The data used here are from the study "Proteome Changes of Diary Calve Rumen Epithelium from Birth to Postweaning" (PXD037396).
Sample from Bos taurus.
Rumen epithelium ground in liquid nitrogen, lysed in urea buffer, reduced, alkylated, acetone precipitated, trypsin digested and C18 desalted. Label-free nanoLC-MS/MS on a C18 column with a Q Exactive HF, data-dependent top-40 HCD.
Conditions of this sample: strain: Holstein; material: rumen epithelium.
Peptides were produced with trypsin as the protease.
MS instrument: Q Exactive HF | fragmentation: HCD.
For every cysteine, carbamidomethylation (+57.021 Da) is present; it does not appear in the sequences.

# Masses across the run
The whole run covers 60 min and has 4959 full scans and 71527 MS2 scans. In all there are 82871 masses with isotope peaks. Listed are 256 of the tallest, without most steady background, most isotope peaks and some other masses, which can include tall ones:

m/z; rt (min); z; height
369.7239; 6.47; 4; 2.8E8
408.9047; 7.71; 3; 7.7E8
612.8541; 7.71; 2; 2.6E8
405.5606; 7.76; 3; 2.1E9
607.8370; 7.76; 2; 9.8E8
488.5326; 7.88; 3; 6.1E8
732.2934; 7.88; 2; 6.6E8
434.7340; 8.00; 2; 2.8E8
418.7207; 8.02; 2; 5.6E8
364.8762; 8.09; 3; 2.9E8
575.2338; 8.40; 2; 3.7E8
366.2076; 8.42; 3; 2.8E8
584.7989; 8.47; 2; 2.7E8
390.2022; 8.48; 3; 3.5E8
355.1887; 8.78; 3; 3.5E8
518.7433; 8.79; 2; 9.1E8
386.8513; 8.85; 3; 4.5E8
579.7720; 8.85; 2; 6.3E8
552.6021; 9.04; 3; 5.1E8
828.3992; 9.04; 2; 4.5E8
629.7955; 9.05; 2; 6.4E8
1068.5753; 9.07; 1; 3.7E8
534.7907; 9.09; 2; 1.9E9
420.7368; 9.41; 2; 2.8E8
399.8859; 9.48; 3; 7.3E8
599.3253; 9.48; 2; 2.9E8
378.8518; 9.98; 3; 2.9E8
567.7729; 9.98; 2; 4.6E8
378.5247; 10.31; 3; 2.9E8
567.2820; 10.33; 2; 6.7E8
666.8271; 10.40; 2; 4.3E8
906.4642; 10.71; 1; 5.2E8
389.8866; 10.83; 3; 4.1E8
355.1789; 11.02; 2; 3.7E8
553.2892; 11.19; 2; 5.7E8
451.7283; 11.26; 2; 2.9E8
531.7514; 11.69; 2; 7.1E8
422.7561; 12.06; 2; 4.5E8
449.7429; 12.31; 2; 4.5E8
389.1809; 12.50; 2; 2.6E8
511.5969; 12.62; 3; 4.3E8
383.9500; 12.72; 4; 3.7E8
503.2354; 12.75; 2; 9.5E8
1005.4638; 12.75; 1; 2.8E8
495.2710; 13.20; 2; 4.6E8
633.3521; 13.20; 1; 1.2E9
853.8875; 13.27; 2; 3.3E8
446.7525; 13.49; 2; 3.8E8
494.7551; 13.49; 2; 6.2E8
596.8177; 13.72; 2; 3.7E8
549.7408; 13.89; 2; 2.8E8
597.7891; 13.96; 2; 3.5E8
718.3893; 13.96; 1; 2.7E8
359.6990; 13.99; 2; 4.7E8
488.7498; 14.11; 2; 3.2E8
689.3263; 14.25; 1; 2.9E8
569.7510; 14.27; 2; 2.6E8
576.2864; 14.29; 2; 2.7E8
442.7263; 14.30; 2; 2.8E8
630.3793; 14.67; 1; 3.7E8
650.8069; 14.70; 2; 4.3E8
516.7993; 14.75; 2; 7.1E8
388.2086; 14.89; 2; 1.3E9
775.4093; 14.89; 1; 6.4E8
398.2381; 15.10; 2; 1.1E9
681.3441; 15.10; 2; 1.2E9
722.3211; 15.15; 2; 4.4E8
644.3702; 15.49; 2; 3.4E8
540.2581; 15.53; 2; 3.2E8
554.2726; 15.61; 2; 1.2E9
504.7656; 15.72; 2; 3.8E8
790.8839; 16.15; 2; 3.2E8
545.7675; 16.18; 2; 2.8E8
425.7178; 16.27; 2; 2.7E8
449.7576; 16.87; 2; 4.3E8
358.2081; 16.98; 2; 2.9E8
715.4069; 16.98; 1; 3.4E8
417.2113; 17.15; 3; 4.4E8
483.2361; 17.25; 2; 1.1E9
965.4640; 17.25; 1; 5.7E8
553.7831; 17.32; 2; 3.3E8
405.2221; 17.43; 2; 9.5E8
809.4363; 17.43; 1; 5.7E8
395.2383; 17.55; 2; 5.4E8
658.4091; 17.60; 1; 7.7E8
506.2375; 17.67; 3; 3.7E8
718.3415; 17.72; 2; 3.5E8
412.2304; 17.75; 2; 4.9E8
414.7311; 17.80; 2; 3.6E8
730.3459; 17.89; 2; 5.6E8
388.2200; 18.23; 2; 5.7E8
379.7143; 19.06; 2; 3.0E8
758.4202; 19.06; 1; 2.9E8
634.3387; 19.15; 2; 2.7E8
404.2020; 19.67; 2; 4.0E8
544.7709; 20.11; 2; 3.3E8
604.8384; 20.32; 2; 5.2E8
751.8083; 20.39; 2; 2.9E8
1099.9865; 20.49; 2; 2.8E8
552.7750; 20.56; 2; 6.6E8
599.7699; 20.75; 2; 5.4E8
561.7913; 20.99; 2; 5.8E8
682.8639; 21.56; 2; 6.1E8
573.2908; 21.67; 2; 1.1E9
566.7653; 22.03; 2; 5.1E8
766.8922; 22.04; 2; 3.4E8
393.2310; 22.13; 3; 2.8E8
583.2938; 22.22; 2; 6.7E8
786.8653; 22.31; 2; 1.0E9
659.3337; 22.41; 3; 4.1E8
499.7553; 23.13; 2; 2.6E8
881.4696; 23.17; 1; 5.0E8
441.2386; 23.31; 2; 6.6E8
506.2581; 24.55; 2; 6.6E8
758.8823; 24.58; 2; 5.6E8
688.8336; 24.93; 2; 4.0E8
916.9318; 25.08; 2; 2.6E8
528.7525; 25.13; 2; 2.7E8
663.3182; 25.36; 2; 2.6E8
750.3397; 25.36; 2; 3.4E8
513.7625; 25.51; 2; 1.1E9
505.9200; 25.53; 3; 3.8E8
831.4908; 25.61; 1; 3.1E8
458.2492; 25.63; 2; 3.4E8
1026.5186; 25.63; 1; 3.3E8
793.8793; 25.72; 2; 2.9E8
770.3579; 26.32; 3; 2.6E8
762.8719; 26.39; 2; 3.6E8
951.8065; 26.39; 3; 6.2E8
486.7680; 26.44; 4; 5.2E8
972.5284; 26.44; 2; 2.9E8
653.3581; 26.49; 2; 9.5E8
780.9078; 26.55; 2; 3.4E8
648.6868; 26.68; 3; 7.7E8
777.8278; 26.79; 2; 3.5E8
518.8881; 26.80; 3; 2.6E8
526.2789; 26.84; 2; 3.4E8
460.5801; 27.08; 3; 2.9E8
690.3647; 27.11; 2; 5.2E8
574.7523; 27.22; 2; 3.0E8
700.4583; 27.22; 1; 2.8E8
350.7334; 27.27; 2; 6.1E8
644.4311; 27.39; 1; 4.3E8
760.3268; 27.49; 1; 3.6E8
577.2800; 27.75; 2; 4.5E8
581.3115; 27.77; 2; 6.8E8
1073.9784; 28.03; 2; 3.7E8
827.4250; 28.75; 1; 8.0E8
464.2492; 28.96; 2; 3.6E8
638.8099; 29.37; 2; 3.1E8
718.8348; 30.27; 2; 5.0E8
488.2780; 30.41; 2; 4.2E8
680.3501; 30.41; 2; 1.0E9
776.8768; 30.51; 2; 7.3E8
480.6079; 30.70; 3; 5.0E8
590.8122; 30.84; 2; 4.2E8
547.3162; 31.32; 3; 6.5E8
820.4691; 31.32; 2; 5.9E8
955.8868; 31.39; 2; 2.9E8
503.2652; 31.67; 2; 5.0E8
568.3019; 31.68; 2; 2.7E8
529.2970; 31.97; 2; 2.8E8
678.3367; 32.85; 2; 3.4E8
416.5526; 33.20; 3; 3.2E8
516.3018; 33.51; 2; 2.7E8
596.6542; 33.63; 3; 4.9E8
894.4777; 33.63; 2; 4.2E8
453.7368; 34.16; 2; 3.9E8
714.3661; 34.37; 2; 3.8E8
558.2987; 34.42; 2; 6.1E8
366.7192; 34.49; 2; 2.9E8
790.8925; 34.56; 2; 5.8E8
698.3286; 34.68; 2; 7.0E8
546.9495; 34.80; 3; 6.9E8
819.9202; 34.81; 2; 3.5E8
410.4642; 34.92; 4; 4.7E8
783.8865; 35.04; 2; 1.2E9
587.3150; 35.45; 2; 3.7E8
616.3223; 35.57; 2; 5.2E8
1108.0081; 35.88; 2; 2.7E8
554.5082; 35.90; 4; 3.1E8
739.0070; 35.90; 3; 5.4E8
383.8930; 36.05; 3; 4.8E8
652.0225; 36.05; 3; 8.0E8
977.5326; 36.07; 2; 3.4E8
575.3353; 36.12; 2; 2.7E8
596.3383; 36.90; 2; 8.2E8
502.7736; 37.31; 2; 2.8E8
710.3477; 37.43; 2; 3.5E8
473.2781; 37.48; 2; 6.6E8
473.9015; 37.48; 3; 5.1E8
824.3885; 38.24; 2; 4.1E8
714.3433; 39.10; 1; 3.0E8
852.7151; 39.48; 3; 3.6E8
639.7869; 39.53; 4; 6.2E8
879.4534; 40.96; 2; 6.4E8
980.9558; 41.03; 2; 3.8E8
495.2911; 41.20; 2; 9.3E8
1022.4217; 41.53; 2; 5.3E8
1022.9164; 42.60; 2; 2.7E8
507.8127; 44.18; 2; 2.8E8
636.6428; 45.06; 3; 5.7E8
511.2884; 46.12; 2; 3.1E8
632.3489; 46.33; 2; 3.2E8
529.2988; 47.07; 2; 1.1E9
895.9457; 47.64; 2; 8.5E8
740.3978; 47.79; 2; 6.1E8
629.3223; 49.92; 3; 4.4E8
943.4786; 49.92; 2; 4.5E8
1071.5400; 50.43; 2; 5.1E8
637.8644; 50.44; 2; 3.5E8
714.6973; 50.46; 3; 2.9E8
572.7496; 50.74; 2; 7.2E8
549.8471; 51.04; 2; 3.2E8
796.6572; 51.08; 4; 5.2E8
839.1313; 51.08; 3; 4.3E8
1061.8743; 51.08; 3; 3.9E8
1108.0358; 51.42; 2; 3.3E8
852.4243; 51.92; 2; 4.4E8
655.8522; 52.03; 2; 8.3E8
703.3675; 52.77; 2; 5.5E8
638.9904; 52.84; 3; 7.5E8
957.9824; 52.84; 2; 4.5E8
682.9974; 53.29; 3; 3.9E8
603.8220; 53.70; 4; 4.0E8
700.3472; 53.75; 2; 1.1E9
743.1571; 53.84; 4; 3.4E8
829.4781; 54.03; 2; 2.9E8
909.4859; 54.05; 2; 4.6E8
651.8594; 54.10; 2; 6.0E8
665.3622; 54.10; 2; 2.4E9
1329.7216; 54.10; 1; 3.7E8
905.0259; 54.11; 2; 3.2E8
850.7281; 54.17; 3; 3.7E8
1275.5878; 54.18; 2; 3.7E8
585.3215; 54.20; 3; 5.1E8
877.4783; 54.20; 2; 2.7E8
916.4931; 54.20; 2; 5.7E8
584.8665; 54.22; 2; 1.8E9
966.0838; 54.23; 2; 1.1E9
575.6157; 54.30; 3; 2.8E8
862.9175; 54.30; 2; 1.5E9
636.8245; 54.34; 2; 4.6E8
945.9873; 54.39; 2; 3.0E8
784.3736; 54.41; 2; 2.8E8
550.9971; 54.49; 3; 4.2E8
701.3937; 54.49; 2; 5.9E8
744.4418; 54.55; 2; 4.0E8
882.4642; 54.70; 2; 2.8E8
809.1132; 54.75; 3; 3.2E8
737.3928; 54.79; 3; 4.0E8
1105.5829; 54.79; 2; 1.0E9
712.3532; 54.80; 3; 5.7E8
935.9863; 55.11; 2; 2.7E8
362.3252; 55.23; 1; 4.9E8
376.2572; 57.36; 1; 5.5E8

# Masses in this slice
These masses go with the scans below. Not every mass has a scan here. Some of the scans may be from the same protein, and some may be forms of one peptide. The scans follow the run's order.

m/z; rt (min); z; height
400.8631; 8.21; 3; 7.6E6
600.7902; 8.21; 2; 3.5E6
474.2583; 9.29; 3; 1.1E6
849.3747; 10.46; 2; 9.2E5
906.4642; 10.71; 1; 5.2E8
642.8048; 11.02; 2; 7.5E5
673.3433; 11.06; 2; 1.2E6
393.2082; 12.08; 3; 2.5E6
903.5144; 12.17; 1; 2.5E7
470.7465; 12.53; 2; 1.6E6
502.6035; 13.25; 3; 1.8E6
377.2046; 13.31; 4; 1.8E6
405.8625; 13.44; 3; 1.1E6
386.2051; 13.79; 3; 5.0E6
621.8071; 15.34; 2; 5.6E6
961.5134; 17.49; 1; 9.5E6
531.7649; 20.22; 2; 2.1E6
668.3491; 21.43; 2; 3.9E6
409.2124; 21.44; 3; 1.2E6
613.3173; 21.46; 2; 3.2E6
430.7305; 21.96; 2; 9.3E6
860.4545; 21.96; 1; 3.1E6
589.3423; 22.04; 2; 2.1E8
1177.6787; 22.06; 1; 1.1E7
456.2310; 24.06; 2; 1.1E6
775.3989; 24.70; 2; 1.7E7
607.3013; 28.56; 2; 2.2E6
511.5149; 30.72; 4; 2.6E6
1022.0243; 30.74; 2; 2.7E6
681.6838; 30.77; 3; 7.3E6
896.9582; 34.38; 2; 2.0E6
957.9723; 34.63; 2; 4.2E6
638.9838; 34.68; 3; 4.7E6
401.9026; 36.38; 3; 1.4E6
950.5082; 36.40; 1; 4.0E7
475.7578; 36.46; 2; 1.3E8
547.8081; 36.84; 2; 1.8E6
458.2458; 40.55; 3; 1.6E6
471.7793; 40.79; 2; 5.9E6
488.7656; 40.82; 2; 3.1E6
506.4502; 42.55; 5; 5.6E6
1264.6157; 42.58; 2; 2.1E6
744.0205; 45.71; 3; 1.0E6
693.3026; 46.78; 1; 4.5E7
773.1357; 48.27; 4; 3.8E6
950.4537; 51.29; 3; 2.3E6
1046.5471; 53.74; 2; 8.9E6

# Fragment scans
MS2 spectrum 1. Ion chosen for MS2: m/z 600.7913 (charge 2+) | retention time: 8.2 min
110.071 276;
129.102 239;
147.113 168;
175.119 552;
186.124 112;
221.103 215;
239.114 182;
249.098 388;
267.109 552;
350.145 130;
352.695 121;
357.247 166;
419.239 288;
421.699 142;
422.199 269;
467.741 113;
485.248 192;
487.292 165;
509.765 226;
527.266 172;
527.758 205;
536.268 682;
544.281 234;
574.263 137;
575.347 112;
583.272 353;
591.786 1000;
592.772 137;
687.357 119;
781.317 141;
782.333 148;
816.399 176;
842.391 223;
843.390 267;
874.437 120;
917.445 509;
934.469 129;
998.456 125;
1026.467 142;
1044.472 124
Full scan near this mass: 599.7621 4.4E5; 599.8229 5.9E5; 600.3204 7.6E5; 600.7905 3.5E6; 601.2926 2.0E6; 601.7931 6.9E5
Peak labels: {"y1 +R": 175.119, "y3 +PF": 419.239, "y4 +R": 575.347, "y5^2 +E": 352.695, "y7 +TE": 934.469, "y7^2": 467.741, "y8^2 +H": 536.268, "b2 +EH": 267.109, "b6": 782.333, "b8 +PF": 1026.467, "y5-17": 687.357, "y6-17": 816.399, "y7-17": 917.445, "y8-18^2": 527.266, "y8-17^2": 527.758, "b2-18": 249.098, "b3-18": 350.145, "a2": 239.114, "p-18^2": 591.786, "imm(H)": 110.071}
Top hit: EHTEERPFR
Certainty: almost certain

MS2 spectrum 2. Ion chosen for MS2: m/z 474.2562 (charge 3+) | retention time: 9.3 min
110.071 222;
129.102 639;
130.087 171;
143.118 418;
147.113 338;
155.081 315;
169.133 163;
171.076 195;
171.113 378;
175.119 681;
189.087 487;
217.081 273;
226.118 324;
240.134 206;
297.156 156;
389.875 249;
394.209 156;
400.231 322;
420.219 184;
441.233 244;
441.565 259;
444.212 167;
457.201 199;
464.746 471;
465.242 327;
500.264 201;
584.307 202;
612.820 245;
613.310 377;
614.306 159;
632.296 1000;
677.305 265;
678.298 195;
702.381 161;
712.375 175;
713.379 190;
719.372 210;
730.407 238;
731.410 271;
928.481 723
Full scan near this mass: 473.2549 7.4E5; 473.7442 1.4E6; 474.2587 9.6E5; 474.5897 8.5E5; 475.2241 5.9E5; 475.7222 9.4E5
Peak labels: {"y1 +R": 175.119, "y3 +PQ": 400.231, "y8": 928.481, "y8^2": 464.746, "y9^2 +A": 500.264, "y11^2 +PA": 584.307, "y11^3": 389.875, "y12^2 +G": 612.820, "y13^3 +P": 441.233, "b8": 719.372, "a2": 169.133, "int(GPA)": 226.118, "int(PAA)": 240.134, "int(GPAA)": 297.156, "int(PGPAA)": 394.209, "y13^3+i": 441.565}
Top hit: VPGPAAPESSKPQR
Certainty: almost certain

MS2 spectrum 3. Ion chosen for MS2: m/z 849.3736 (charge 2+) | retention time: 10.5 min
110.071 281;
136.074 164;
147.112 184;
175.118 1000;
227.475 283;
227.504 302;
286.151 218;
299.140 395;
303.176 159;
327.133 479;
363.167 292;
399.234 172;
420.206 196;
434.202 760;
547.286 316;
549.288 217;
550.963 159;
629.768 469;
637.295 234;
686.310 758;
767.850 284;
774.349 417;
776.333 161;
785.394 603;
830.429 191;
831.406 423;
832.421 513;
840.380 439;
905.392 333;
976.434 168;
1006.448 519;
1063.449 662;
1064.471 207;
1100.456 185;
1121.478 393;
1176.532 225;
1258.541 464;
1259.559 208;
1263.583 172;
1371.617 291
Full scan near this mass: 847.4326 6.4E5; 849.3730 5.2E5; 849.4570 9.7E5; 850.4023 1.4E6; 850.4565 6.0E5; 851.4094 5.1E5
Peak labels: {"y1 +K": 147.112, "y4 +GSE": 420.206, "y9": 1006.448, "y10 +D": 1121.478, "y11 +H": 1258.541, "y11^2": 629.768, "y12 +L": 1371.617, "y12^2": 686.310, "y13^2 +Y": 767.850, "b2 +YY": 327.133, "b13^2": 776.333, "a2": 299.140, "p-18^2": 840.380, "imm(H)": 110.071, "imm(Y)": 136.074}
Top hit: YYLHDDREGEGSEK
Certainty: almost certain

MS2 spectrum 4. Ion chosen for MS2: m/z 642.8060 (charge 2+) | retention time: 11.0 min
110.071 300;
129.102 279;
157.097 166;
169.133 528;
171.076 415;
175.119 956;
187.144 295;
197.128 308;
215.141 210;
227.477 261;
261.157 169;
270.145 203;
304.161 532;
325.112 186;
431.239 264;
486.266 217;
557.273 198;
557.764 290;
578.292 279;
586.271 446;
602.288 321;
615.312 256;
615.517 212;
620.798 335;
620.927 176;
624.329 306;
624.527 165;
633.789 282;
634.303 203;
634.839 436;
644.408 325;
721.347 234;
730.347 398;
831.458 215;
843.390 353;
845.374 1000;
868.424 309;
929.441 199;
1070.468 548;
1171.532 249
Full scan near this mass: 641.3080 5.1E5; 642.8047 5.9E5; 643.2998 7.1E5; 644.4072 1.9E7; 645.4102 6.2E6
Peak labels: {"y1 +R": 175.119, "y2 +E": 304.161, "y5 +SDK": 634.303, "y6 +S": 721.347, "y7 +F": 868.424, "y9 +SD": 1070.468, "y10 +T": 1171.532, "y10^2": 586.271, "b2 +IT": 215.141, "b2-18": 197.128, "a2": 187.144}
Top hit: ITSDFSSDKER
Certainty: almost certain

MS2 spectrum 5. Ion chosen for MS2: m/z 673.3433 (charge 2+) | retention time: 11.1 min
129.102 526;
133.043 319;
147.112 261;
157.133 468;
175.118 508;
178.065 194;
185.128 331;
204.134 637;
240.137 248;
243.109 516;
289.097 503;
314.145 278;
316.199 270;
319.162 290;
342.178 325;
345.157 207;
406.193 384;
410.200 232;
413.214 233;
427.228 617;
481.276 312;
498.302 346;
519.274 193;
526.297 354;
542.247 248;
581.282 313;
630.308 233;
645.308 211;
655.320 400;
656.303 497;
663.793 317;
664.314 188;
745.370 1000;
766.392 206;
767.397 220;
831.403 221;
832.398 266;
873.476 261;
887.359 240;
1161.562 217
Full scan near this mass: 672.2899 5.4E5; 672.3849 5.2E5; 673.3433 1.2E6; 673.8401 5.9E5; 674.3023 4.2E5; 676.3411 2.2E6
Peak labels: {"y1 +K": 147.112, "y2 +G": 204.134, "y3 +N(+0.98)": 319.162, "y4 +S": 406.193, "y5 +I": 519.274, "y7 +PE": 745.370, "y8 +K": 873.476, "y10 +CQ": 1161.562, "y10^2": 581.282, "b2 +AL": 185.128, "b3 +C": 345.157, "y1-18": 129.102, "y6-18": 630.308, "a2": 157.133, "int(PEISN(+0.98))": 542.247, "imm(C(cam))": 133.043}
Top hit: ALCQKPEISN(+0.98)GK
Certainty: almost certain

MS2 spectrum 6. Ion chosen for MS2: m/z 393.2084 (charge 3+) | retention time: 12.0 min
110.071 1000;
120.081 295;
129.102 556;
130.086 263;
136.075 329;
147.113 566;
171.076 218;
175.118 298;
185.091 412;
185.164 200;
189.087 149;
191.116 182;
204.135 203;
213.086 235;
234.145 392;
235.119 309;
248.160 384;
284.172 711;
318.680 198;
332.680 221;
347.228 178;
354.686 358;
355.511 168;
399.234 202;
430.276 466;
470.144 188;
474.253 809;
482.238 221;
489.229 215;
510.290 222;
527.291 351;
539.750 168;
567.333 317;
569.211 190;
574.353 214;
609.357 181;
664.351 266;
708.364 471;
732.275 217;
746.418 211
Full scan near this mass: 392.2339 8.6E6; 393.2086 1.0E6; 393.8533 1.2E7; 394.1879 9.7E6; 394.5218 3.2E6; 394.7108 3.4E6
Peak labels: {"y1 +K": 147.113, "y2 +G": 204.135, "b3 +RIE": 399.234, "b4 +Q": 527.291, "b5 +H": 664.351, "b5^2": 332.680, "y1-18": 129.102, "y1-17": 130.086, "b3-18^2": 191.116, "imm(H)": 110.071, "imm(F)": 120.081, "imm(Y)": 136.075}
Top hit: RIEQHYFGK
Certainty: almost certain

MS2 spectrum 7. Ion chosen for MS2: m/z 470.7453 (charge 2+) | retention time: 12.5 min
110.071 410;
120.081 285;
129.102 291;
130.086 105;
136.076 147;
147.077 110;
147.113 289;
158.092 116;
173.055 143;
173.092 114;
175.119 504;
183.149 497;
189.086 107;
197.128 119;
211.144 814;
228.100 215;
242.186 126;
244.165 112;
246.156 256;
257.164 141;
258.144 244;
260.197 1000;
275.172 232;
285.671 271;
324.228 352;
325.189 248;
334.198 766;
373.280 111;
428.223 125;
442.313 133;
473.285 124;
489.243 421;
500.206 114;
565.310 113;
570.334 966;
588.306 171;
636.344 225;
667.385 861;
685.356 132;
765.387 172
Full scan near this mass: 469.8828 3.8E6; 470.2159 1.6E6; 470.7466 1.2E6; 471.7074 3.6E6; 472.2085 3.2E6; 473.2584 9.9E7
Peak labels: {"y1 +R": 175.119, "y2 +A": 246.156, "y4 +IN": 473.285, "y5 +P": 570.334, "y5^2": 285.671, "y6 +P": 667.385, "y6^2": 334.198, "b2 +DG": 173.055, "y1-17": 158.092, "int(PIN)": 325.189}
Top hit: DGTPPINAR
Certainty: almost certain

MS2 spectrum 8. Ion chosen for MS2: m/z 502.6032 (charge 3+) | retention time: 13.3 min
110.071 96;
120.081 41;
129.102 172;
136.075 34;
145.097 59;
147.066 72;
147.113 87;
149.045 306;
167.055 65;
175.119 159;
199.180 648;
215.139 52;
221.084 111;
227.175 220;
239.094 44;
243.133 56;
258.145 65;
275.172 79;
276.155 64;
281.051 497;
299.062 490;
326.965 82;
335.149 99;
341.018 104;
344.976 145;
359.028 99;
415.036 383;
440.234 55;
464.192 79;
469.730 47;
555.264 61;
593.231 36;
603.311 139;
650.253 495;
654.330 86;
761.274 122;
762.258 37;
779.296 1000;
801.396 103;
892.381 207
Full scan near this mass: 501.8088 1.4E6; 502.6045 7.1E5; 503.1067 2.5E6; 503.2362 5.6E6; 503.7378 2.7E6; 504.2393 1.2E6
Peak labels: {"y1 +R": 175.119, "y3 +QH": 440.234, "y4 +D": 555.264, "y5 +V": 654.330, "y6 +F": 801.396, "y7^2 +H": 469.730, "y10^2 +PGL": 603.311, "a2": 145.097, "imm(H)": 110.071, "imm(F)": 120.081}
Top hit: TAKPGLHFVDQHR
Certainty: highly likely
Probable second peptide in the scan: LLEGEECR, charge 2, m/z 503.24; its peaks: b2 227.175, y2 335.149, y3 464.192, y4 593.231, y5 650.253, y6 779.296, y7 892.381

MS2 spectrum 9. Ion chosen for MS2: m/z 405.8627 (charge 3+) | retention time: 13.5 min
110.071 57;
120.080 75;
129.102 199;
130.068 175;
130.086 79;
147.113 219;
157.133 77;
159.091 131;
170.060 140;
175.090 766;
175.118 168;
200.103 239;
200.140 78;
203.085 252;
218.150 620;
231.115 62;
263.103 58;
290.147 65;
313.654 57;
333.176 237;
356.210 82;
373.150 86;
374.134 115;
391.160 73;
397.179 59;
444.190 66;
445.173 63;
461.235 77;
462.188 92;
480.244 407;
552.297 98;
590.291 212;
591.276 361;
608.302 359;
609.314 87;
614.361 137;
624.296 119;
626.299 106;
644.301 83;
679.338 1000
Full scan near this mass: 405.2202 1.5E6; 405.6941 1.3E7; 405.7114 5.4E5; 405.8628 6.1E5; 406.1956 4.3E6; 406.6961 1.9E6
Peak labels: {"y1 +K": 147.113, "y3 +EG": 333.176, "y4 +Q": 461.235, "b3 +AGA": 200.103, "y1-18": 129.102, "y1-17": 130.086}
Top hit: AGAQTPGGGGQEGK selected as M+1
Certainty: about even

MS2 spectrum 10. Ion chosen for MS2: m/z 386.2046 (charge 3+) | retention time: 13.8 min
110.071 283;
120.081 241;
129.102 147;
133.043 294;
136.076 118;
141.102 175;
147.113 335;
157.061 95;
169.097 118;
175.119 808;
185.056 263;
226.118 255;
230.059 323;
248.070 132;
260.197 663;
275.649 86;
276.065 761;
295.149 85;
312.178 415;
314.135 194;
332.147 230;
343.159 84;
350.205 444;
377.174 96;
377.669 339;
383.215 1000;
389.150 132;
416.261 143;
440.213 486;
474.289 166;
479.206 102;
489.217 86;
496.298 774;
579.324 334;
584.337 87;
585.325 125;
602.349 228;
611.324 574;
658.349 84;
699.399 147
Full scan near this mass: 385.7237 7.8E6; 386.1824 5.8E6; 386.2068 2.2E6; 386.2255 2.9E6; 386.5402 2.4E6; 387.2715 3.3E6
Peak labels: {"y1 +R": 175.119, "y3 +IQ": 416.261, "y4 +Y": 579.324, "b3 +HGH": 332.147, "b3-18": 314.135, "imm(H)": 110.071, "imm(F)": 120.081, "imm(Y)": 136.076}
Top hit: HGHFVYIQR
Certainty: almost certain

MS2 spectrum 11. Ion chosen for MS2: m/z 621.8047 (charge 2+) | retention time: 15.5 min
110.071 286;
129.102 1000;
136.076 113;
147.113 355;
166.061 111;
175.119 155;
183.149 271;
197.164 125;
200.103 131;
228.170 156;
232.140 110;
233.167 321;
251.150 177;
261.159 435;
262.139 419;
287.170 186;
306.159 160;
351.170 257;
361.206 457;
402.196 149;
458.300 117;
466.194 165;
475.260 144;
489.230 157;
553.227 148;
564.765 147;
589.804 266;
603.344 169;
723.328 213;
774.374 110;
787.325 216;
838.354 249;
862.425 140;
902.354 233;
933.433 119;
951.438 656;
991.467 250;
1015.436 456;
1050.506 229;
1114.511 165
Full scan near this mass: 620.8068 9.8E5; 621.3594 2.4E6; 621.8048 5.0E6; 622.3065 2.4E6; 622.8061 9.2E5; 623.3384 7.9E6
Peak labels: {"y1 +K": 147.113, "y3 +GM(+15.99)": 351.170, "y4 +N(+0.98)": 466.194, "y5 +S": 553.227, "y7 +SF": 787.325, "y8 +D": 902.354, "y9 +L": 1015.436, "y10 +V": 1114.511, "b2 +KV": 228.170, "y1-18": 129.102, "y3-64": 287.170, "y4-64": 402.196, "y5-64": 489.230, "y7-64": 723.328, "y8-64": 838.354, "y9-64": 951.438, "y10-64": 1050.506, "p-64^2": 589.804}
Top hit: KVLDSFSN(+0.98)GM(+15.99)K
Certainty: almost certain

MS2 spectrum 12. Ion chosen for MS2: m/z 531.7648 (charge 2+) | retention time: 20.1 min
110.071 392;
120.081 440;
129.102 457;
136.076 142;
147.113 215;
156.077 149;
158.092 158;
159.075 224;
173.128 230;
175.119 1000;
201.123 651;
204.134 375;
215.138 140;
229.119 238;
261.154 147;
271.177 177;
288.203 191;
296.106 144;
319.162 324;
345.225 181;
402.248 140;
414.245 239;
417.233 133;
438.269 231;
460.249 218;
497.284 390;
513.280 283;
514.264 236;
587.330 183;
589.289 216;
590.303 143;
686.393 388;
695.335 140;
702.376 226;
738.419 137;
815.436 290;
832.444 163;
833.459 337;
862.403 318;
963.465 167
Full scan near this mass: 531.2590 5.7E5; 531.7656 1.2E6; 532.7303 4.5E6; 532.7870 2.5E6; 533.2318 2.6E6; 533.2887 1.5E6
Peak labels: {"y1 +R": 175.119, "y2 +L": 288.203, "y3 +G": 345.225, "y4 +N(+0.98)": 460.249, "y5 +E": 589.289, "y6 +L": 702.376, "y7 +C": 862.403, "y8 +T": 963.465, "b2 +VT": 201.123, "y1-17": 158.092, "y2-17": 271.177, "a2": 173.128}
Top hit: VTCLEN(+0.98)GLR
Certainty: almost certain

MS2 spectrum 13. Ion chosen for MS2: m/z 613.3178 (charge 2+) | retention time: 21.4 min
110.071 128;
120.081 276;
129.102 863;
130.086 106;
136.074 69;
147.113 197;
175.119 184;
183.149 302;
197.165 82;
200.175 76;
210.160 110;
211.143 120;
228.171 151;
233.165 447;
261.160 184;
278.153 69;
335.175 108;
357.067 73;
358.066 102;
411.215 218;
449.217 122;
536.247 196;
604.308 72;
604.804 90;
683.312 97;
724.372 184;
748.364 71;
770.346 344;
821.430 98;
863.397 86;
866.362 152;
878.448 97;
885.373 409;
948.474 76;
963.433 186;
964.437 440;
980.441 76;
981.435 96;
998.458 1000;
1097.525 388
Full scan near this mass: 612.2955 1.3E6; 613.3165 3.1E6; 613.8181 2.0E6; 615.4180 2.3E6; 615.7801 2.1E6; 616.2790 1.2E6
Relative to scan 11, the neutral mass is about 16.97 Da lighter. The peaks in common include scan 11's b2 and y1. Moved by the same mass: that scan's y4 to 449.217, y5 to 536.247, y7 to 770.346, y8 to 885.373, y9 to 998.458.
Peak labels: {"y1 +K": 147.113, "y2 +M": 278.153, "y3 +G": 335.175, "y4 +N": 449.217, "y5 +S": 536.247, "y6 +F": 683.312, "y7 +S": 770.346, "y8 +D": 885.373, "y9 +L": 998.458, "y10 +V": 1097.525, "b2 +KV": 228.171, "b9": 948.474, "y1-18": 129.102, "y1-17": 130.086, "y9-18": 980.441, "y9-17": 981.435, "b2-18": 210.160, "b2-17": 211.143, "a2": 200.175, "p-18^2": 604.308, "p-17^2": 604.804, "imm(F)": 120.081}
Top hit: KVLDSFSNGMK
Certainty: almost certain

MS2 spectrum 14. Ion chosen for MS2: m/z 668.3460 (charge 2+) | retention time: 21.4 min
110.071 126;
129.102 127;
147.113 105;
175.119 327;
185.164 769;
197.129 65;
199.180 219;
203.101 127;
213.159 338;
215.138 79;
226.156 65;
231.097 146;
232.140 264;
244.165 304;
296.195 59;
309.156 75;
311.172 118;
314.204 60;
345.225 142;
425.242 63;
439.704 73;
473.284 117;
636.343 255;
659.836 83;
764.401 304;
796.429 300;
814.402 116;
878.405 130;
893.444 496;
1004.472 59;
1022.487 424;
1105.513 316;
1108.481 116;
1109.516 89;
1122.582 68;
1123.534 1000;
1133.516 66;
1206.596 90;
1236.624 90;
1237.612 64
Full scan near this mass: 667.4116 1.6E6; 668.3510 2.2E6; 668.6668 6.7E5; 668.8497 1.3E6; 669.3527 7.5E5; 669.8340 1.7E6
Peak labels: {"y1 +R": 175.119, "y3 +AV": 345.225, "y4 +Q": 473.284, "y5 +Y": 636.343, "y6 +Q": 764.401, "y7 +E": 893.444, "y8 +E": 1022.487, "y9 +T": 1123.534, "y10 +L": 1236.624, "b2 +VL": 213.159, "b3 +T": 314.204, "y8-18": 1004.472, "y9-18": 1105.513, "b3-18": 296.195, "b4-18": 425.242, "a2": 185.164, "p-17^2": 659.836, "int(LT-18)": 197.129, "int(TE-28)": 203.101, "int(LT)": 215.138, "int(TE)": 231.097}
Top hit: VLTEEQYQAVR
Certainty: almost certain

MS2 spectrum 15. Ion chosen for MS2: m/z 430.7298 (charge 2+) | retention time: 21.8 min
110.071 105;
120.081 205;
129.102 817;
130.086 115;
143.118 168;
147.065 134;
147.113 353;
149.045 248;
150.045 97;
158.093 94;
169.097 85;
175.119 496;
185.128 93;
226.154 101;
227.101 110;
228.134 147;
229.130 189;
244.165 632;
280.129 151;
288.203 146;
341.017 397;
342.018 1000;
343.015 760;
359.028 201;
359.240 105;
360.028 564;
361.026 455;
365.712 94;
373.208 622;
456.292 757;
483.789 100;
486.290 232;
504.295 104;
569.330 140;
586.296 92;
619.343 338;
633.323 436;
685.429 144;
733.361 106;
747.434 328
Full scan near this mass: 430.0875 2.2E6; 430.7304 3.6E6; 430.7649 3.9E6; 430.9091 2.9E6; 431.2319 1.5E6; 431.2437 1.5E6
Peak labels: {"y1 +K": 147.113, "y3 +PE": 373.208, "y4 +L": 486.290, "y5 +M(+15.99)": 633.323, "b3 +GGI": 228.134, "y1-18": 129.102, "y1-17": 130.086, "y5-64": 569.330}
Top hit: GGIM(+15.99)LPEK
Certainty: almost certain

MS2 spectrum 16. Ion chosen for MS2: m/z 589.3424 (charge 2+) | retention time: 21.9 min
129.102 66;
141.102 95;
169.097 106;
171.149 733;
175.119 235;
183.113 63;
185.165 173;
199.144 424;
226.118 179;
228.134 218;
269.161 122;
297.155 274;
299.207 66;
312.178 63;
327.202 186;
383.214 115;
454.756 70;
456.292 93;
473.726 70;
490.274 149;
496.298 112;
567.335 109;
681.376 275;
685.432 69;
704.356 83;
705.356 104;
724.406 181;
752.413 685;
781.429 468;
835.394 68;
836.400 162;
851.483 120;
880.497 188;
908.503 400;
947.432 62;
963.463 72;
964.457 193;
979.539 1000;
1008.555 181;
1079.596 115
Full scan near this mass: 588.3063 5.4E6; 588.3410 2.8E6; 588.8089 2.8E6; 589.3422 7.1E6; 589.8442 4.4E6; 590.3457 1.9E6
Peak labels: {"y1 +R": 175.119, "y2 +H": 312.178, "y3 +A": 383.214, "y4 +L": 496.298, "y5 +A": 567.335, "y6 +N": 681.376, "y7 +A": 752.413, "y8 +V": 851.483, "y9 +G": 908.503, "y9^2": 454.756, "y10 +A": 979.539, "y10^2": 490.274, "b2 +VV": 199.144, "b4 +AG": 327.202, "a2": 171.149, "a4": 299.207, "int(VAG)": 228.134}
Top hit: VVAGVANALAHR
Certainty: almost certain

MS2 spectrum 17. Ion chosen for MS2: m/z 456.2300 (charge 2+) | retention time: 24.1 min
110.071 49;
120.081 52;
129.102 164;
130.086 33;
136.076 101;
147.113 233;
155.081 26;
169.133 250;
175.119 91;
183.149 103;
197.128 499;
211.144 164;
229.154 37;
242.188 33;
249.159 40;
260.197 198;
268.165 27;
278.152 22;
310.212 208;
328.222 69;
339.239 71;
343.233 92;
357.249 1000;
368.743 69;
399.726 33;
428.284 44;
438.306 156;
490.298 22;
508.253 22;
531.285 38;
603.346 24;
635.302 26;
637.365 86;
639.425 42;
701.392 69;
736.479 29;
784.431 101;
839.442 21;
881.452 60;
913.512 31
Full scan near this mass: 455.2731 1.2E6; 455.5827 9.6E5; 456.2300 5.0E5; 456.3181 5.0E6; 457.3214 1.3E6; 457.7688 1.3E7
Peak labels: {"y1 +K": 147.113, "y2 +M": 278.152, "y5 +DEL": 635.302, "y1-18": 129.102, "y1-17": 130.086, "a2": 249.159, "imm(Y)": 136.076}
Top hit: YLDELMK
Certainty: about even
Other candidates: YLEEVMK (less likely)
Different peptides fit this precursor.

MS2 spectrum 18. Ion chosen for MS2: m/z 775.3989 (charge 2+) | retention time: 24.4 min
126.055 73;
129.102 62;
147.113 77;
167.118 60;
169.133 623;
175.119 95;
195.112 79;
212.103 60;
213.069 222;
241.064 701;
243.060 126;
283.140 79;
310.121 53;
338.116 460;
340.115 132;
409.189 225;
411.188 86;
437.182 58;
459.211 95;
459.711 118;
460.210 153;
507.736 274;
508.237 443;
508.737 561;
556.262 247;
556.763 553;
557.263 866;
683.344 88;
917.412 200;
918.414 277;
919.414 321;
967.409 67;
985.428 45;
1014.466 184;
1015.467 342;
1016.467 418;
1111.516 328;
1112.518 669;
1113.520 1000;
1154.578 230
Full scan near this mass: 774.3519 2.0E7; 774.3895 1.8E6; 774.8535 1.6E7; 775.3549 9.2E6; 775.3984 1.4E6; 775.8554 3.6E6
Peak labels: {"y1 +R": 175.119, "y6": 683.344, "y11": 1154.578}
Top hit: LPNAPSSSLPAQPDR
Certainty: about even

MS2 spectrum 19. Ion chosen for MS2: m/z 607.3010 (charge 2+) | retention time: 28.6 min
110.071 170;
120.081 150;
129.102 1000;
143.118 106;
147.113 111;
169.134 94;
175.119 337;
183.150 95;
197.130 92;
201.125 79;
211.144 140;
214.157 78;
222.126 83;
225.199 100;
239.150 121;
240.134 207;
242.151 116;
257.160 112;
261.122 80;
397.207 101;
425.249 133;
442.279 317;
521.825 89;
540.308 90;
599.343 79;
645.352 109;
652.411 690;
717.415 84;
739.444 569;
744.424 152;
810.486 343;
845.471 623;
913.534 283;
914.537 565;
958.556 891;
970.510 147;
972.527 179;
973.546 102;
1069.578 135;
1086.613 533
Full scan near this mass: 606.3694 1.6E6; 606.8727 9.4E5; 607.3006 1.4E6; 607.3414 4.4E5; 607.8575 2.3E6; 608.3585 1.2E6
Peak labels: {"y1 +R": 175.119, "y4 +PGL": 442.279, "y6 +PL": 652.411, "y7 +S": 739.444, "y8 +A": 810.486, "y9 +C": 970.510, "y4-17": 425.249}
Top hit: GGECASPLPGLR
Certainty: almost certain
Probable second peptide in the scan: KQITVEELVR, charge 2, m/z 607.86; its peaks: b2 257.160, y5 645.352, y6 744.424, y7 845.471, y8 958.556, y9 1086.613

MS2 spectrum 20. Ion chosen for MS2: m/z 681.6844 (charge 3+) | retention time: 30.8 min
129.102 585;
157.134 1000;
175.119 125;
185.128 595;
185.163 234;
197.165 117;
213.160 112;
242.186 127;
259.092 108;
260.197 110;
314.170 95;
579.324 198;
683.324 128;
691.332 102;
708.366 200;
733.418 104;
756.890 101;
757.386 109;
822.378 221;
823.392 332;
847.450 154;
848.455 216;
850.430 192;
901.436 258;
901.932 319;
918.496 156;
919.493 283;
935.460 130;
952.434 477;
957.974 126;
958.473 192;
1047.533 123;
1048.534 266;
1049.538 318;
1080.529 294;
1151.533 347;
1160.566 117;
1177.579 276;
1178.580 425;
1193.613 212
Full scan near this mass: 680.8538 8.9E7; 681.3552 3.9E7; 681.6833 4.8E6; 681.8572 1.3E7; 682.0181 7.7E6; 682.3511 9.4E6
Peak labels: {"y1 +R": 175.119, "y5": 579.324, "y6 +E": 708.366, "y7 +D": 823.392, "y8 +E": 952.434, "y9 +K": 1080.529, "y10 +L": 1193.613, "y13^2 +YGV": 756.890, "y16^2 +SSD": 901.436, "y17^2 +L": 957.974, "b2 +KL": 242.186, "b8": 850.430, "y13^2+i": 757.386, "y16^2+i": 901.932, "y17^2+i": 958.473}
Top hit: KLSSDYGVLKEDEGIAYR
Certainty: almost certain

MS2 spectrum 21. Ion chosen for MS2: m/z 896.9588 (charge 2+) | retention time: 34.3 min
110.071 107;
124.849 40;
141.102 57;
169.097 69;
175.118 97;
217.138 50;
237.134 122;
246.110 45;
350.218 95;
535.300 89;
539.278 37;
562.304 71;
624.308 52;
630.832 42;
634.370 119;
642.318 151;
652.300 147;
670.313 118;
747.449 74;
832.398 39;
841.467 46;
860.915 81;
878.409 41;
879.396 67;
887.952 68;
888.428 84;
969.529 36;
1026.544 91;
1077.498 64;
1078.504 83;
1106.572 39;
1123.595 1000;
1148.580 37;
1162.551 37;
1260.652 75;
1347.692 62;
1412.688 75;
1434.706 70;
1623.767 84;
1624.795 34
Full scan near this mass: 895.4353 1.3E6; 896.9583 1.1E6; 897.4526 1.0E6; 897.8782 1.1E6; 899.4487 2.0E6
Peak labels: {"y1 +R": 175.118, "y7": 841.467, "y9 +AG": 969.529, "y10 +G": 1026.544, "y11 +P": 1123.595, "y11^2": 562.304, "y12 +H": 1260.652, "y12^2": 630.832, "y13 +S": 1347.692, "y14 +S": 1434.706, "b3 +SAS": 246.110, "b7": 670.313, "b13": 1148.580, "y11-17": 1106.572, "b7-18": 652.300, "a7": 642.318, "p-18^2": 887.952, "p-17^2": 888.428, "imm(H)": 110.071}
Top hit: SASLSSHPGAGPVWNLGR
Certainty: almost certain

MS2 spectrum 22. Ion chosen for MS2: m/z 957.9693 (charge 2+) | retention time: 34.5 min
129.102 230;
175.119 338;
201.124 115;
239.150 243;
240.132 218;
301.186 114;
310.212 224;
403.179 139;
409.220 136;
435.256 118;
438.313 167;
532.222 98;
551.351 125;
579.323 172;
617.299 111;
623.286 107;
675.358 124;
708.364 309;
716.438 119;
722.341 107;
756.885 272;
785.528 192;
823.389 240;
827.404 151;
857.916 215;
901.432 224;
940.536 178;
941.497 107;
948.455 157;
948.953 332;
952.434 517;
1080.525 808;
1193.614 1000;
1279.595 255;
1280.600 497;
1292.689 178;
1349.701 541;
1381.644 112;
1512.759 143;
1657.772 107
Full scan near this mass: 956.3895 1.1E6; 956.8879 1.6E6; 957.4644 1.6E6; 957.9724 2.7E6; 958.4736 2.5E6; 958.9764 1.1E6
Against scan 20, this peptide measures about 128.11 Da lighter. Recurring here: scan 20's y5, y6, y7, y8, y9, y10, y13^2 and y16^2.
Peak labels: {"y1 +R": 175.119, "y3 +AY": 409.220, "y5 +GI": 579.323, "y6 +E": 708.364, "y7 +D": 823.389, "y8 +E": 952.434, "y9 +K": 1080.525, "y10 +L": 1193.614, "y11 +V": 1292.689, "y12 +G": 1349.701, "y12^2": 675.358, "y13 +Y": 1512.759, "y13^2": 756.885, "y15^2 +SD": 857.916, "y16^2 +S": 901.432, "b2 +LS": 201.124, "b4 +SD": 403.179, "b7 +YGV": 722.341, "p-18^2": 948.953}
Top hit: LSSDYGVLKEDEGIAYR
Certainty: almost certain

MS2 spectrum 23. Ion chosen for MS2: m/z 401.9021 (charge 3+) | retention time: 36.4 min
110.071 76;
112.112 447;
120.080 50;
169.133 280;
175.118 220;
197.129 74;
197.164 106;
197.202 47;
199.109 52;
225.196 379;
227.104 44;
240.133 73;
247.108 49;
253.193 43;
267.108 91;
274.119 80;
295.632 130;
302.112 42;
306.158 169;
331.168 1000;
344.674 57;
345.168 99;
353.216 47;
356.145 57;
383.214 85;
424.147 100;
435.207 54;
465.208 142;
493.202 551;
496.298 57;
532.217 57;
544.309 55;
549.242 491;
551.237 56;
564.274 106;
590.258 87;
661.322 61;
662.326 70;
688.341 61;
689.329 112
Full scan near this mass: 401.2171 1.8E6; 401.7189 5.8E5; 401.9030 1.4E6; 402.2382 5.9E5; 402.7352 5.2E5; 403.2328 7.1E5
Peak labels: {"y1 +R": 175.118, "y3 +AH": 383.214, "y4 +L": 496.298, "b4": 353.216, "a2": 197.164, "imm(H)": 110.071}
Top hit: (+26.02)-VVAGVANALAHR
Certainty: less likely

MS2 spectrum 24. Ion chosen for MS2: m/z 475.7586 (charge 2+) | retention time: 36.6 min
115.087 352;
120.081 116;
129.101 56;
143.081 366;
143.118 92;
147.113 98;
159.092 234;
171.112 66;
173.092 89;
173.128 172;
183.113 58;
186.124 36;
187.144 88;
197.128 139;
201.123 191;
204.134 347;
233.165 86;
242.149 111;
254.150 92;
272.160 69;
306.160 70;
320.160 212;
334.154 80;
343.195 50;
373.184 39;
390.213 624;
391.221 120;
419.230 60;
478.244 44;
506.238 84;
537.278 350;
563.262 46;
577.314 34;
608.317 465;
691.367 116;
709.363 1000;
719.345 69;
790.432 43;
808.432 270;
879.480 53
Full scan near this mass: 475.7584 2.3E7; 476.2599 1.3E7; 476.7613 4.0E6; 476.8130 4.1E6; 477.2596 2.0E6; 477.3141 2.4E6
Peak labels: {"y1 +K": 147.113, "y2 +G": 204.134, "y3 +W": 390.213, "y4 +F": 537.278, "y5 +A": 608.317, "y6 +T": 709.363, "y7 +V": 808.432, "y8 +A": 879.480, "b2 +AA": 143.081, "b3 +V": 242.149, "b4 +T": 343.195, "y1-18": 129.101, "y2-18": 186.124, "y3-17": 373.184, "y7-18": 790.432, "a2": 115.087, "int(AV-28)": 143.118, "int(AV)": 171.112, "int(TA)": 173.092, "int(VT-28)": 173.128, "int(VT-18)": 183.113, "int(VT)": 201.123, "int(AVT-18)": 254.150, "int(AVT)": 272.160, "int(FW-28)": 306.160, "int(TAF)": 320.160, "int(FW)": 334.154, "int(VTAF)": 419.230, "int(TAFW)": 506.238, "imm(F)": 120.081, "imm(W)": 159.092}
Top hit: AAVTAFWGK
Certainty: almost certain

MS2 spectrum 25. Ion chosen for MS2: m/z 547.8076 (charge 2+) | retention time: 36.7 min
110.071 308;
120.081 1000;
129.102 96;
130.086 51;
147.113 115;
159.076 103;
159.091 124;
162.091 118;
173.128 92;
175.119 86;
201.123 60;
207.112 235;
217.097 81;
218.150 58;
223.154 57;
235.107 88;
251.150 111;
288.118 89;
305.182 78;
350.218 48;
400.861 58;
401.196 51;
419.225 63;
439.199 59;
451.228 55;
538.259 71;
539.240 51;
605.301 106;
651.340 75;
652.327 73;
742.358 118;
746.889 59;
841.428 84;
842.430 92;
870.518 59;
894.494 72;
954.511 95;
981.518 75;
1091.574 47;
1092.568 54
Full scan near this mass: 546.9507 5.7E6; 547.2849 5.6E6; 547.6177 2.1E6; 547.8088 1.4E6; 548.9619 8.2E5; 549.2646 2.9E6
Peak labels: {"y1 +K": 147.113, "y8": 894.494, "y9 +S": 981.518, "b2 +LS": 201.123, "y1-18": 129.102, "y1-17": 130.086, "a2": 173.128, "imm(F)": 120.081}
Top hit: LSSAFVELTK
Certainty: highly likely
Probable second peptide in the scan: FSAELHLVHWNSAK, charge 3, m/z 546.95; its peaks: y2 218.150, b2 235.107, y3 305.182, y4 419.225, y5 605.301, y6 742.358, y7 841.428, y8 954.511, y9 1091.574

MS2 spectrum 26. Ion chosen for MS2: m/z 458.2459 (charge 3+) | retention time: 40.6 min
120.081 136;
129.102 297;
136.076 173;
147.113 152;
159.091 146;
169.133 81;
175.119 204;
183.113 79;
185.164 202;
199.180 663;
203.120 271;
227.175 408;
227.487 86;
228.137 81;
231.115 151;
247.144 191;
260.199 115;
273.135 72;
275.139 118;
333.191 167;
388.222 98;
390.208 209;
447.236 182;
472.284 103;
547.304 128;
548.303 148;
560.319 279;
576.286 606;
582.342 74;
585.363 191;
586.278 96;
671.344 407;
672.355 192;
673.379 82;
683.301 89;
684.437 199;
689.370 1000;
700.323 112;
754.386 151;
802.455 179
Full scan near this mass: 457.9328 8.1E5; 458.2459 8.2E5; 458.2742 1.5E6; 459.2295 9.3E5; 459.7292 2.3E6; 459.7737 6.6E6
Peak labels: {"y1 +K": 147.113, "y2 +W": 333.191, "y3 +N": 447.236, "y4 +L": 560.319, "b5": 586.278, "b6 +N": 700.323, "y1-18": 129.102, "b6-17": 683.301, "imm(W)": 159.091}
Top hit: KNDVENILNWK
Certainty: highly likely

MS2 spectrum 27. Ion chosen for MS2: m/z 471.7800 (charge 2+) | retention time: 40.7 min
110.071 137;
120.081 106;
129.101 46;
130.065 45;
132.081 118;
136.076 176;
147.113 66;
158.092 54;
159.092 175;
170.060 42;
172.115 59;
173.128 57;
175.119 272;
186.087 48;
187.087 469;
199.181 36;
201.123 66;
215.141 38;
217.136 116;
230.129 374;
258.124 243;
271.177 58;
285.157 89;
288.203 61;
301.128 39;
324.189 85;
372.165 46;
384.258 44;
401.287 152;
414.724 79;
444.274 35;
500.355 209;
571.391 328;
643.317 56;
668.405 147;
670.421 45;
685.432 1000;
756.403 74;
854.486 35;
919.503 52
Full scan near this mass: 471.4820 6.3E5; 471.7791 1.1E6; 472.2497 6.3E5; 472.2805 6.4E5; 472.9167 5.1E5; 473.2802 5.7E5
Peak labels: {"y1 +R": 175.119, "y2 +L": 288.203, "y3 +L": 401.287, "y4 +V": 500.355, "y5 +A": 571.391, "y6 +N": 685.432, "b2 +AW": 258.124, "b3 +N": 372.165, "y1-17": 158.092, "y2-17": 271.177, "y3-17": 384.258, "y6-17": 668.405, "y7-17": 854.486, "a2": 230.129, "int(NA)": 186.087, "int(NAV)": 285.157, "int(WN)": 301.128, "imm(W)": 159.092}
Top hit: AWNAVLLR
Certainty: almost certain

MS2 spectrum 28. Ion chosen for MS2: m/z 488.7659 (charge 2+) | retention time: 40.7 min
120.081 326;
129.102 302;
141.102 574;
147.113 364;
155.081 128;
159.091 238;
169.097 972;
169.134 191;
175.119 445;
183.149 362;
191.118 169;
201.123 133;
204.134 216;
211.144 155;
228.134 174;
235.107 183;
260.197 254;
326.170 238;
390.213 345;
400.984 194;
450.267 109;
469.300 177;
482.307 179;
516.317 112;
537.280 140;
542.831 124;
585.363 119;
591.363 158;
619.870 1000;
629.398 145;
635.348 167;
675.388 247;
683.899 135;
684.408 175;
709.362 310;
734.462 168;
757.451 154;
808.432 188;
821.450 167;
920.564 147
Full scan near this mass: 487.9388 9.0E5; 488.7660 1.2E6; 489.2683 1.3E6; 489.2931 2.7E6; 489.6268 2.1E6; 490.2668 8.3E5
Compared with scan 24, this peptide measures about 26.01 Da heavier. Recurring here: that scan's y1, y2, y3, y4, y6 and y7. Shifted by that mass: that scan's b2 to 169.097.
Peak labels: {"y1 +K": 147.113, "y2 +G": 204.134, "y3 +W": 390.213, "y4 +F": 537.280, "y6 +TA": 709.362, "y7 +V": 808.432, "b2 +(+26.02)-AA": 169.097, "y1-18": 129.102, "a2": 141.102, "imm(F)": 120.081, "imm(W)": 159.091}
Top hit: (+26.02)-AAVTAFWGK
Certainty: highly likely

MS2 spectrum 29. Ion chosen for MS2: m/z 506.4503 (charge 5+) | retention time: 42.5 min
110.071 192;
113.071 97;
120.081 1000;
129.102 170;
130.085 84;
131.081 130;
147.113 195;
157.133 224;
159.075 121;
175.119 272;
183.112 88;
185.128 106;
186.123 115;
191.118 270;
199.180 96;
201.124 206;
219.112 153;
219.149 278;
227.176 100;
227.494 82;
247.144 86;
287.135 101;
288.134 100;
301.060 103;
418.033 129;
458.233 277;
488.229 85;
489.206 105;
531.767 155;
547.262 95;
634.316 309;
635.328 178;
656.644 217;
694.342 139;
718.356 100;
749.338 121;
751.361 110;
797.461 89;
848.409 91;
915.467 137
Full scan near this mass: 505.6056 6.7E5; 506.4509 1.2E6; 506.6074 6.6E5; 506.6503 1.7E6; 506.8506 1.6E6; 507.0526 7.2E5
Peak labels: {"y1 +K": 147.113, "y5": 634.316, "y6 +D": 749.338, "y7 +V": 848.409, "y12^2": 751.361, "y16^3": 656.644, "y17^3 +L": 694.342, "b2 +GT": 159.075, "y1-18": 129.102, "y1-17": 130.085, "b3-18": 288.134, "a2": 131.081, "int(AL-28)": 157.133, "int(LS-18)": 183.112, "int(AL)": 185.128, "int(FA-28)": 191.118, "int(LS)": 201.124, "int(FA)": 219.112, "imm(H)": 110.071, "imm(F)": 120.081}
Top hit: GTFAALSELHCDKLHVDPENFK
Certainty: highly likely

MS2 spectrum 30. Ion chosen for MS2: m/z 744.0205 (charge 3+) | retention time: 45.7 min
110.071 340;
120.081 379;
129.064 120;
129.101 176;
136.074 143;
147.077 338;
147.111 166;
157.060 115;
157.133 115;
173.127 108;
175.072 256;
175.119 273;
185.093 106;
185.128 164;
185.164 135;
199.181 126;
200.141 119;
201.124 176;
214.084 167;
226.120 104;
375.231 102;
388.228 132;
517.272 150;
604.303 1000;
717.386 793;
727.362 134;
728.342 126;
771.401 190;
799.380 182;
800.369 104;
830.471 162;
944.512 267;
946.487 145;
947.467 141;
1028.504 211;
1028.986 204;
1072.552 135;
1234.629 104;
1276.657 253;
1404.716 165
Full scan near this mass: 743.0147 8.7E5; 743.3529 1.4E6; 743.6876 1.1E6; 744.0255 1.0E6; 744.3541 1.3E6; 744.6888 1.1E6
Peak labels: {"y1 +R": 175.119, "y3 +VN": 388.228, "y4 +E": 517.272, "y5 +S": 604.303, "y6 +L": 717.386, "y7 +L": 830.471, "y8 +N": 944.512, "y11 +GFQ": 1276.657, "y12 +Q": 1404.716, "y13^2 +H": 771.401, "y19^2": 1028.504, "b2 +SS": 175.072, "b2-18": 157.060, "b3-18": 214.084, "a2": 147.077, "int(LS-28)": 173.127, "int(LS)": 201.124, "imm(H)": 110.071, "imm(F)": 120.081}
Top hit: SSGGGEDVHQGFQNLLSEVNR
Certainty: almost certain

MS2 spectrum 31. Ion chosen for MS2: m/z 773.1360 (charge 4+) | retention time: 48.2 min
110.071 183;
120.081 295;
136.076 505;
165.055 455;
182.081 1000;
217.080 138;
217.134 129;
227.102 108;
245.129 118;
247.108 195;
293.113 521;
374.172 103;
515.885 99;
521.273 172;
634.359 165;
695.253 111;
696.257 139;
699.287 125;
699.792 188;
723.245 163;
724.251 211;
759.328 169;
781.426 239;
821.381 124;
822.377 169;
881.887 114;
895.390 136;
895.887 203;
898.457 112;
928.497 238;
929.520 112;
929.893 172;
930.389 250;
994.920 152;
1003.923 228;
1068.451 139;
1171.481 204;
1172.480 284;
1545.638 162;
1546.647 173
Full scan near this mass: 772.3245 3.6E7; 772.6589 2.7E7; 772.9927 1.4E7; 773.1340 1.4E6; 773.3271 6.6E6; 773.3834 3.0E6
Peak labels: {"y4": 521.273, "y5 +I": 634.359, "y6 +F": 781.426, "y7 +F": 928.497, "imm(H)": 110.071, "imm(F)": 120.081}
Top hit: LKHEGPGVLSMANAGPNTN(+0.98)GSQFFICTIK
Certainty: less likely
Other candidates: LKHEGPGVLSMANAGPNTNGSQFFICTIK selected as M+1 (less likely); LKHEGPGVLSMAN(+0.98)AGPNTNGSQFFICTIK (less likely); LKHEGPGVLSMANAGPN(+0.98)TNGSQFFICTIK (less likely)

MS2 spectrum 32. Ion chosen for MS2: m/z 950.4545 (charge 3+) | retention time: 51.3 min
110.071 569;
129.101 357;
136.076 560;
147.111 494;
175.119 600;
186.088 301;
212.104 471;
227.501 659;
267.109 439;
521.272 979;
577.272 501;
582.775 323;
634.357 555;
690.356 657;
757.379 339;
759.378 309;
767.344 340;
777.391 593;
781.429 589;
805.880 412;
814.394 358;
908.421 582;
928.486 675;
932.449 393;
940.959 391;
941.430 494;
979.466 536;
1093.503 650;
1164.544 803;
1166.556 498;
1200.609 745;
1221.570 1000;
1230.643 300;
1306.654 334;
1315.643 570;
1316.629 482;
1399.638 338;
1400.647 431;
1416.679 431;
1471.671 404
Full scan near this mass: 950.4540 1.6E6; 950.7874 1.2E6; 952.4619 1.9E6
Peak labels: {"y1 +K": 147.111, "y4 +CTI": 521.272, "y5 +I": 634.357, "y6 +F": 781.429, "y7 +F": 928.486, "y10 +GSQ": 1200.609, "y11 +N(+0.98)": 1315.643, "y12 +T": 1416.679, "y14^2 +PN": 814.394, "b2 +HE": 267.109, "b6": 577.272, "b7 +L": 690.356, "b8 +S": 777.391, "b9 +M": 908.421, "b10 +A": 979.466, "b11 +N": 1093.503, "b12 +A": 1164.544, "b12^2": 582.775, "b13 +G": 1221.570, "b16^2 +PNT": 767.344, "y1-18": 129.101, "y12-17": 1399.638, "y14-17^2": 805.880, "b8-18": 759.378, "int(AN)": 186.088, "int(PN)": 212.104, "imm(H)": 110.071, "y12-17+i": 1400.647}
Top hit: HEGPGVLSMANAGPNTN(+0.98)GSQFFICTIK selected as M+1
Certainty: highly likely

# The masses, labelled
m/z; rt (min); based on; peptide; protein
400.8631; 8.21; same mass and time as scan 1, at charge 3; EHTEERPFR; SERPINB6
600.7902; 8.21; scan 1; EHTEERPFR; SERPINB6
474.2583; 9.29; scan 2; VPGPAAPESSKPQR; SYNE2
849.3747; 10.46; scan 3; YYLHDDREGEGSEK; THRAP3
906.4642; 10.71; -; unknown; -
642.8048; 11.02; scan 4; ITSDFSSDKER; SYNE2
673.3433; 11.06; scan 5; ALCQKPEISN(+0.98)GK; Sushi domain-containing protein (G3N0S9)
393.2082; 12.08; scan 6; RIEQHYFGK; MTX2
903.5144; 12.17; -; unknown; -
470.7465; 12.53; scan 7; DGTPPINAR; TGFBI
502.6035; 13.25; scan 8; TAKPGLHFVDQHR; PYCARD
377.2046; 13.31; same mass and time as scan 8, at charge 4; TAKPGLHFVDQHR; PYCARD
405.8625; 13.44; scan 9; AGAQTPGGGGQEGK selected as M+1 (only a guess); -
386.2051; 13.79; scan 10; HGHFVYIQR; Sushi domain-containing protein (G3N0S9)
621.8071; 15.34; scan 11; KVLDSFSN(+0.98)GM(+15.99)K; HBB (or a close relative)
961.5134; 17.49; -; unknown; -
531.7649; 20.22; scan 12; VTCLEN(+0.98)GLR; PMPCB
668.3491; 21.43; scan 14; VLTEEQYQAVR; PYCARD
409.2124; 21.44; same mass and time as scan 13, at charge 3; KVLDSFSNGMK; HBB (or a close relative)
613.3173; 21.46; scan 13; KVLDSFSNGMK; HBB (or a close relative)
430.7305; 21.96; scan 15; GGIM(+15.99)LPEK; HSPE1
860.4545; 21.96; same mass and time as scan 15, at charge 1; GGIM(+15.99)LPEK; HSPE1
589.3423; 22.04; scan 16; VVAGVANALAHR; HBB (or a close relative)
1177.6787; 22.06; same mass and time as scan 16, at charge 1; VVAGVANALAHR; HBB (or a close relative)
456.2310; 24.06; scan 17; YLDELMK (only a guess); IQGAP1, if the peptide is right
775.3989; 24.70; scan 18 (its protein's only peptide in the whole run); LPNAPSSSLPAQPDR (uncertain); CHMP4C, if the peptide is right (rests on one peptide)
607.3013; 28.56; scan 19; GGECASPLPGLR; LTBP4
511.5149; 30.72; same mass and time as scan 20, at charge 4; KLSSDYGVLKEDEGIAYR; PRDX2
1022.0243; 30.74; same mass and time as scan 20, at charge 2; KLSSDYGVLKEDEGIAYR; PRDX2
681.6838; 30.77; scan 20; KLSSDYGVLKEDEGIAYR; PRDX2
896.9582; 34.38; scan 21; SASLSSHPGAGPVWNLGR; MCEE
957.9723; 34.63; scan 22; LSSDYGVLKEDEGIAYR; PRDX2
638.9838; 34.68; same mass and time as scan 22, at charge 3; LSSDYGVLKEDEGIAYR; PRDX2
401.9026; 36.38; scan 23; (+26.02)-VVAGVANALAHR (only a guess); HBB (or a close relative), if the peptide is right
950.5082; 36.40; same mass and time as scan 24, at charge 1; AAVTAFWGK; HBB (or a close relative)
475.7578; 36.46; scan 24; AAVTAFWGK; HBB (or a close relative)
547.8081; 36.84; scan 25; LSSAFVELTK; PGM3
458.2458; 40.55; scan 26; KNDVENILNWK; ACO1
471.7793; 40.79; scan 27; AWNAVLLR; GALE
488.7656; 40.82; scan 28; (+26.02)-AAVTAFWGK; HBB (or a close relative)
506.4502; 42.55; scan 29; GTFAALSELHCDKLHVDPENFK; HBB (or a close relative)
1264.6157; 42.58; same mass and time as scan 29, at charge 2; GTFAALSELHCDKLHVDPENFK; HBB (or a close relative)
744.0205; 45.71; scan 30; SSGGGEDVHQGFQNLLSEVNR; SERPINB6
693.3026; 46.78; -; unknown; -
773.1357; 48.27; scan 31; LKHEGPGVLSMANAGPNTN(+0.98)GSQFFICTIK (only a guess); PPIF, if the peptide is right
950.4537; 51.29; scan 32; HEGPGVLSMANAGPNTN(+0.98)GSQFFICTIK selected as M+1; PPIF
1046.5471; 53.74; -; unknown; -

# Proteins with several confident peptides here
- Scans 1 and 30: 2 peptides of Serpin B6 (SERPINB6, O02739). These scans cover residues 62-82 and 181-189 of its 378 residues.
- Scans 2 and 4: 2 peptides of Nesprin-2 (SYNE2, F1MF78). These scans cover residues 1144-1154 and 6848-6861 of its 6920 residues.
- Scans 5 and 10: 2 peptides of Sushi domain-containing protein (G3N0S9). These scans cover residues 35-43 and 83-94 of its 192 residues.
- Scans 8 and 14: 2 peptides of Apoptosis-associated speck-like protein containing a CARD (PYCARD, Q8HXK9). These scans cover residues 107-119 and 140-150 of its 195 residues.
- Scans 11, 13, 16, 24, 28 and 29: 4 peptides of Hemoglobin subunit beta (HBB, P02070). These scans cover residues 8-16, 65-75, 82-103 and 132-143 of its 145 residues. Scan 23 may belong here too.
- Scans 20 and 22: 2 peptides of Peroxiredoxin-2 (PRDX2, Q9BGI3). These scans cover residues 111-128 of its 199 residues.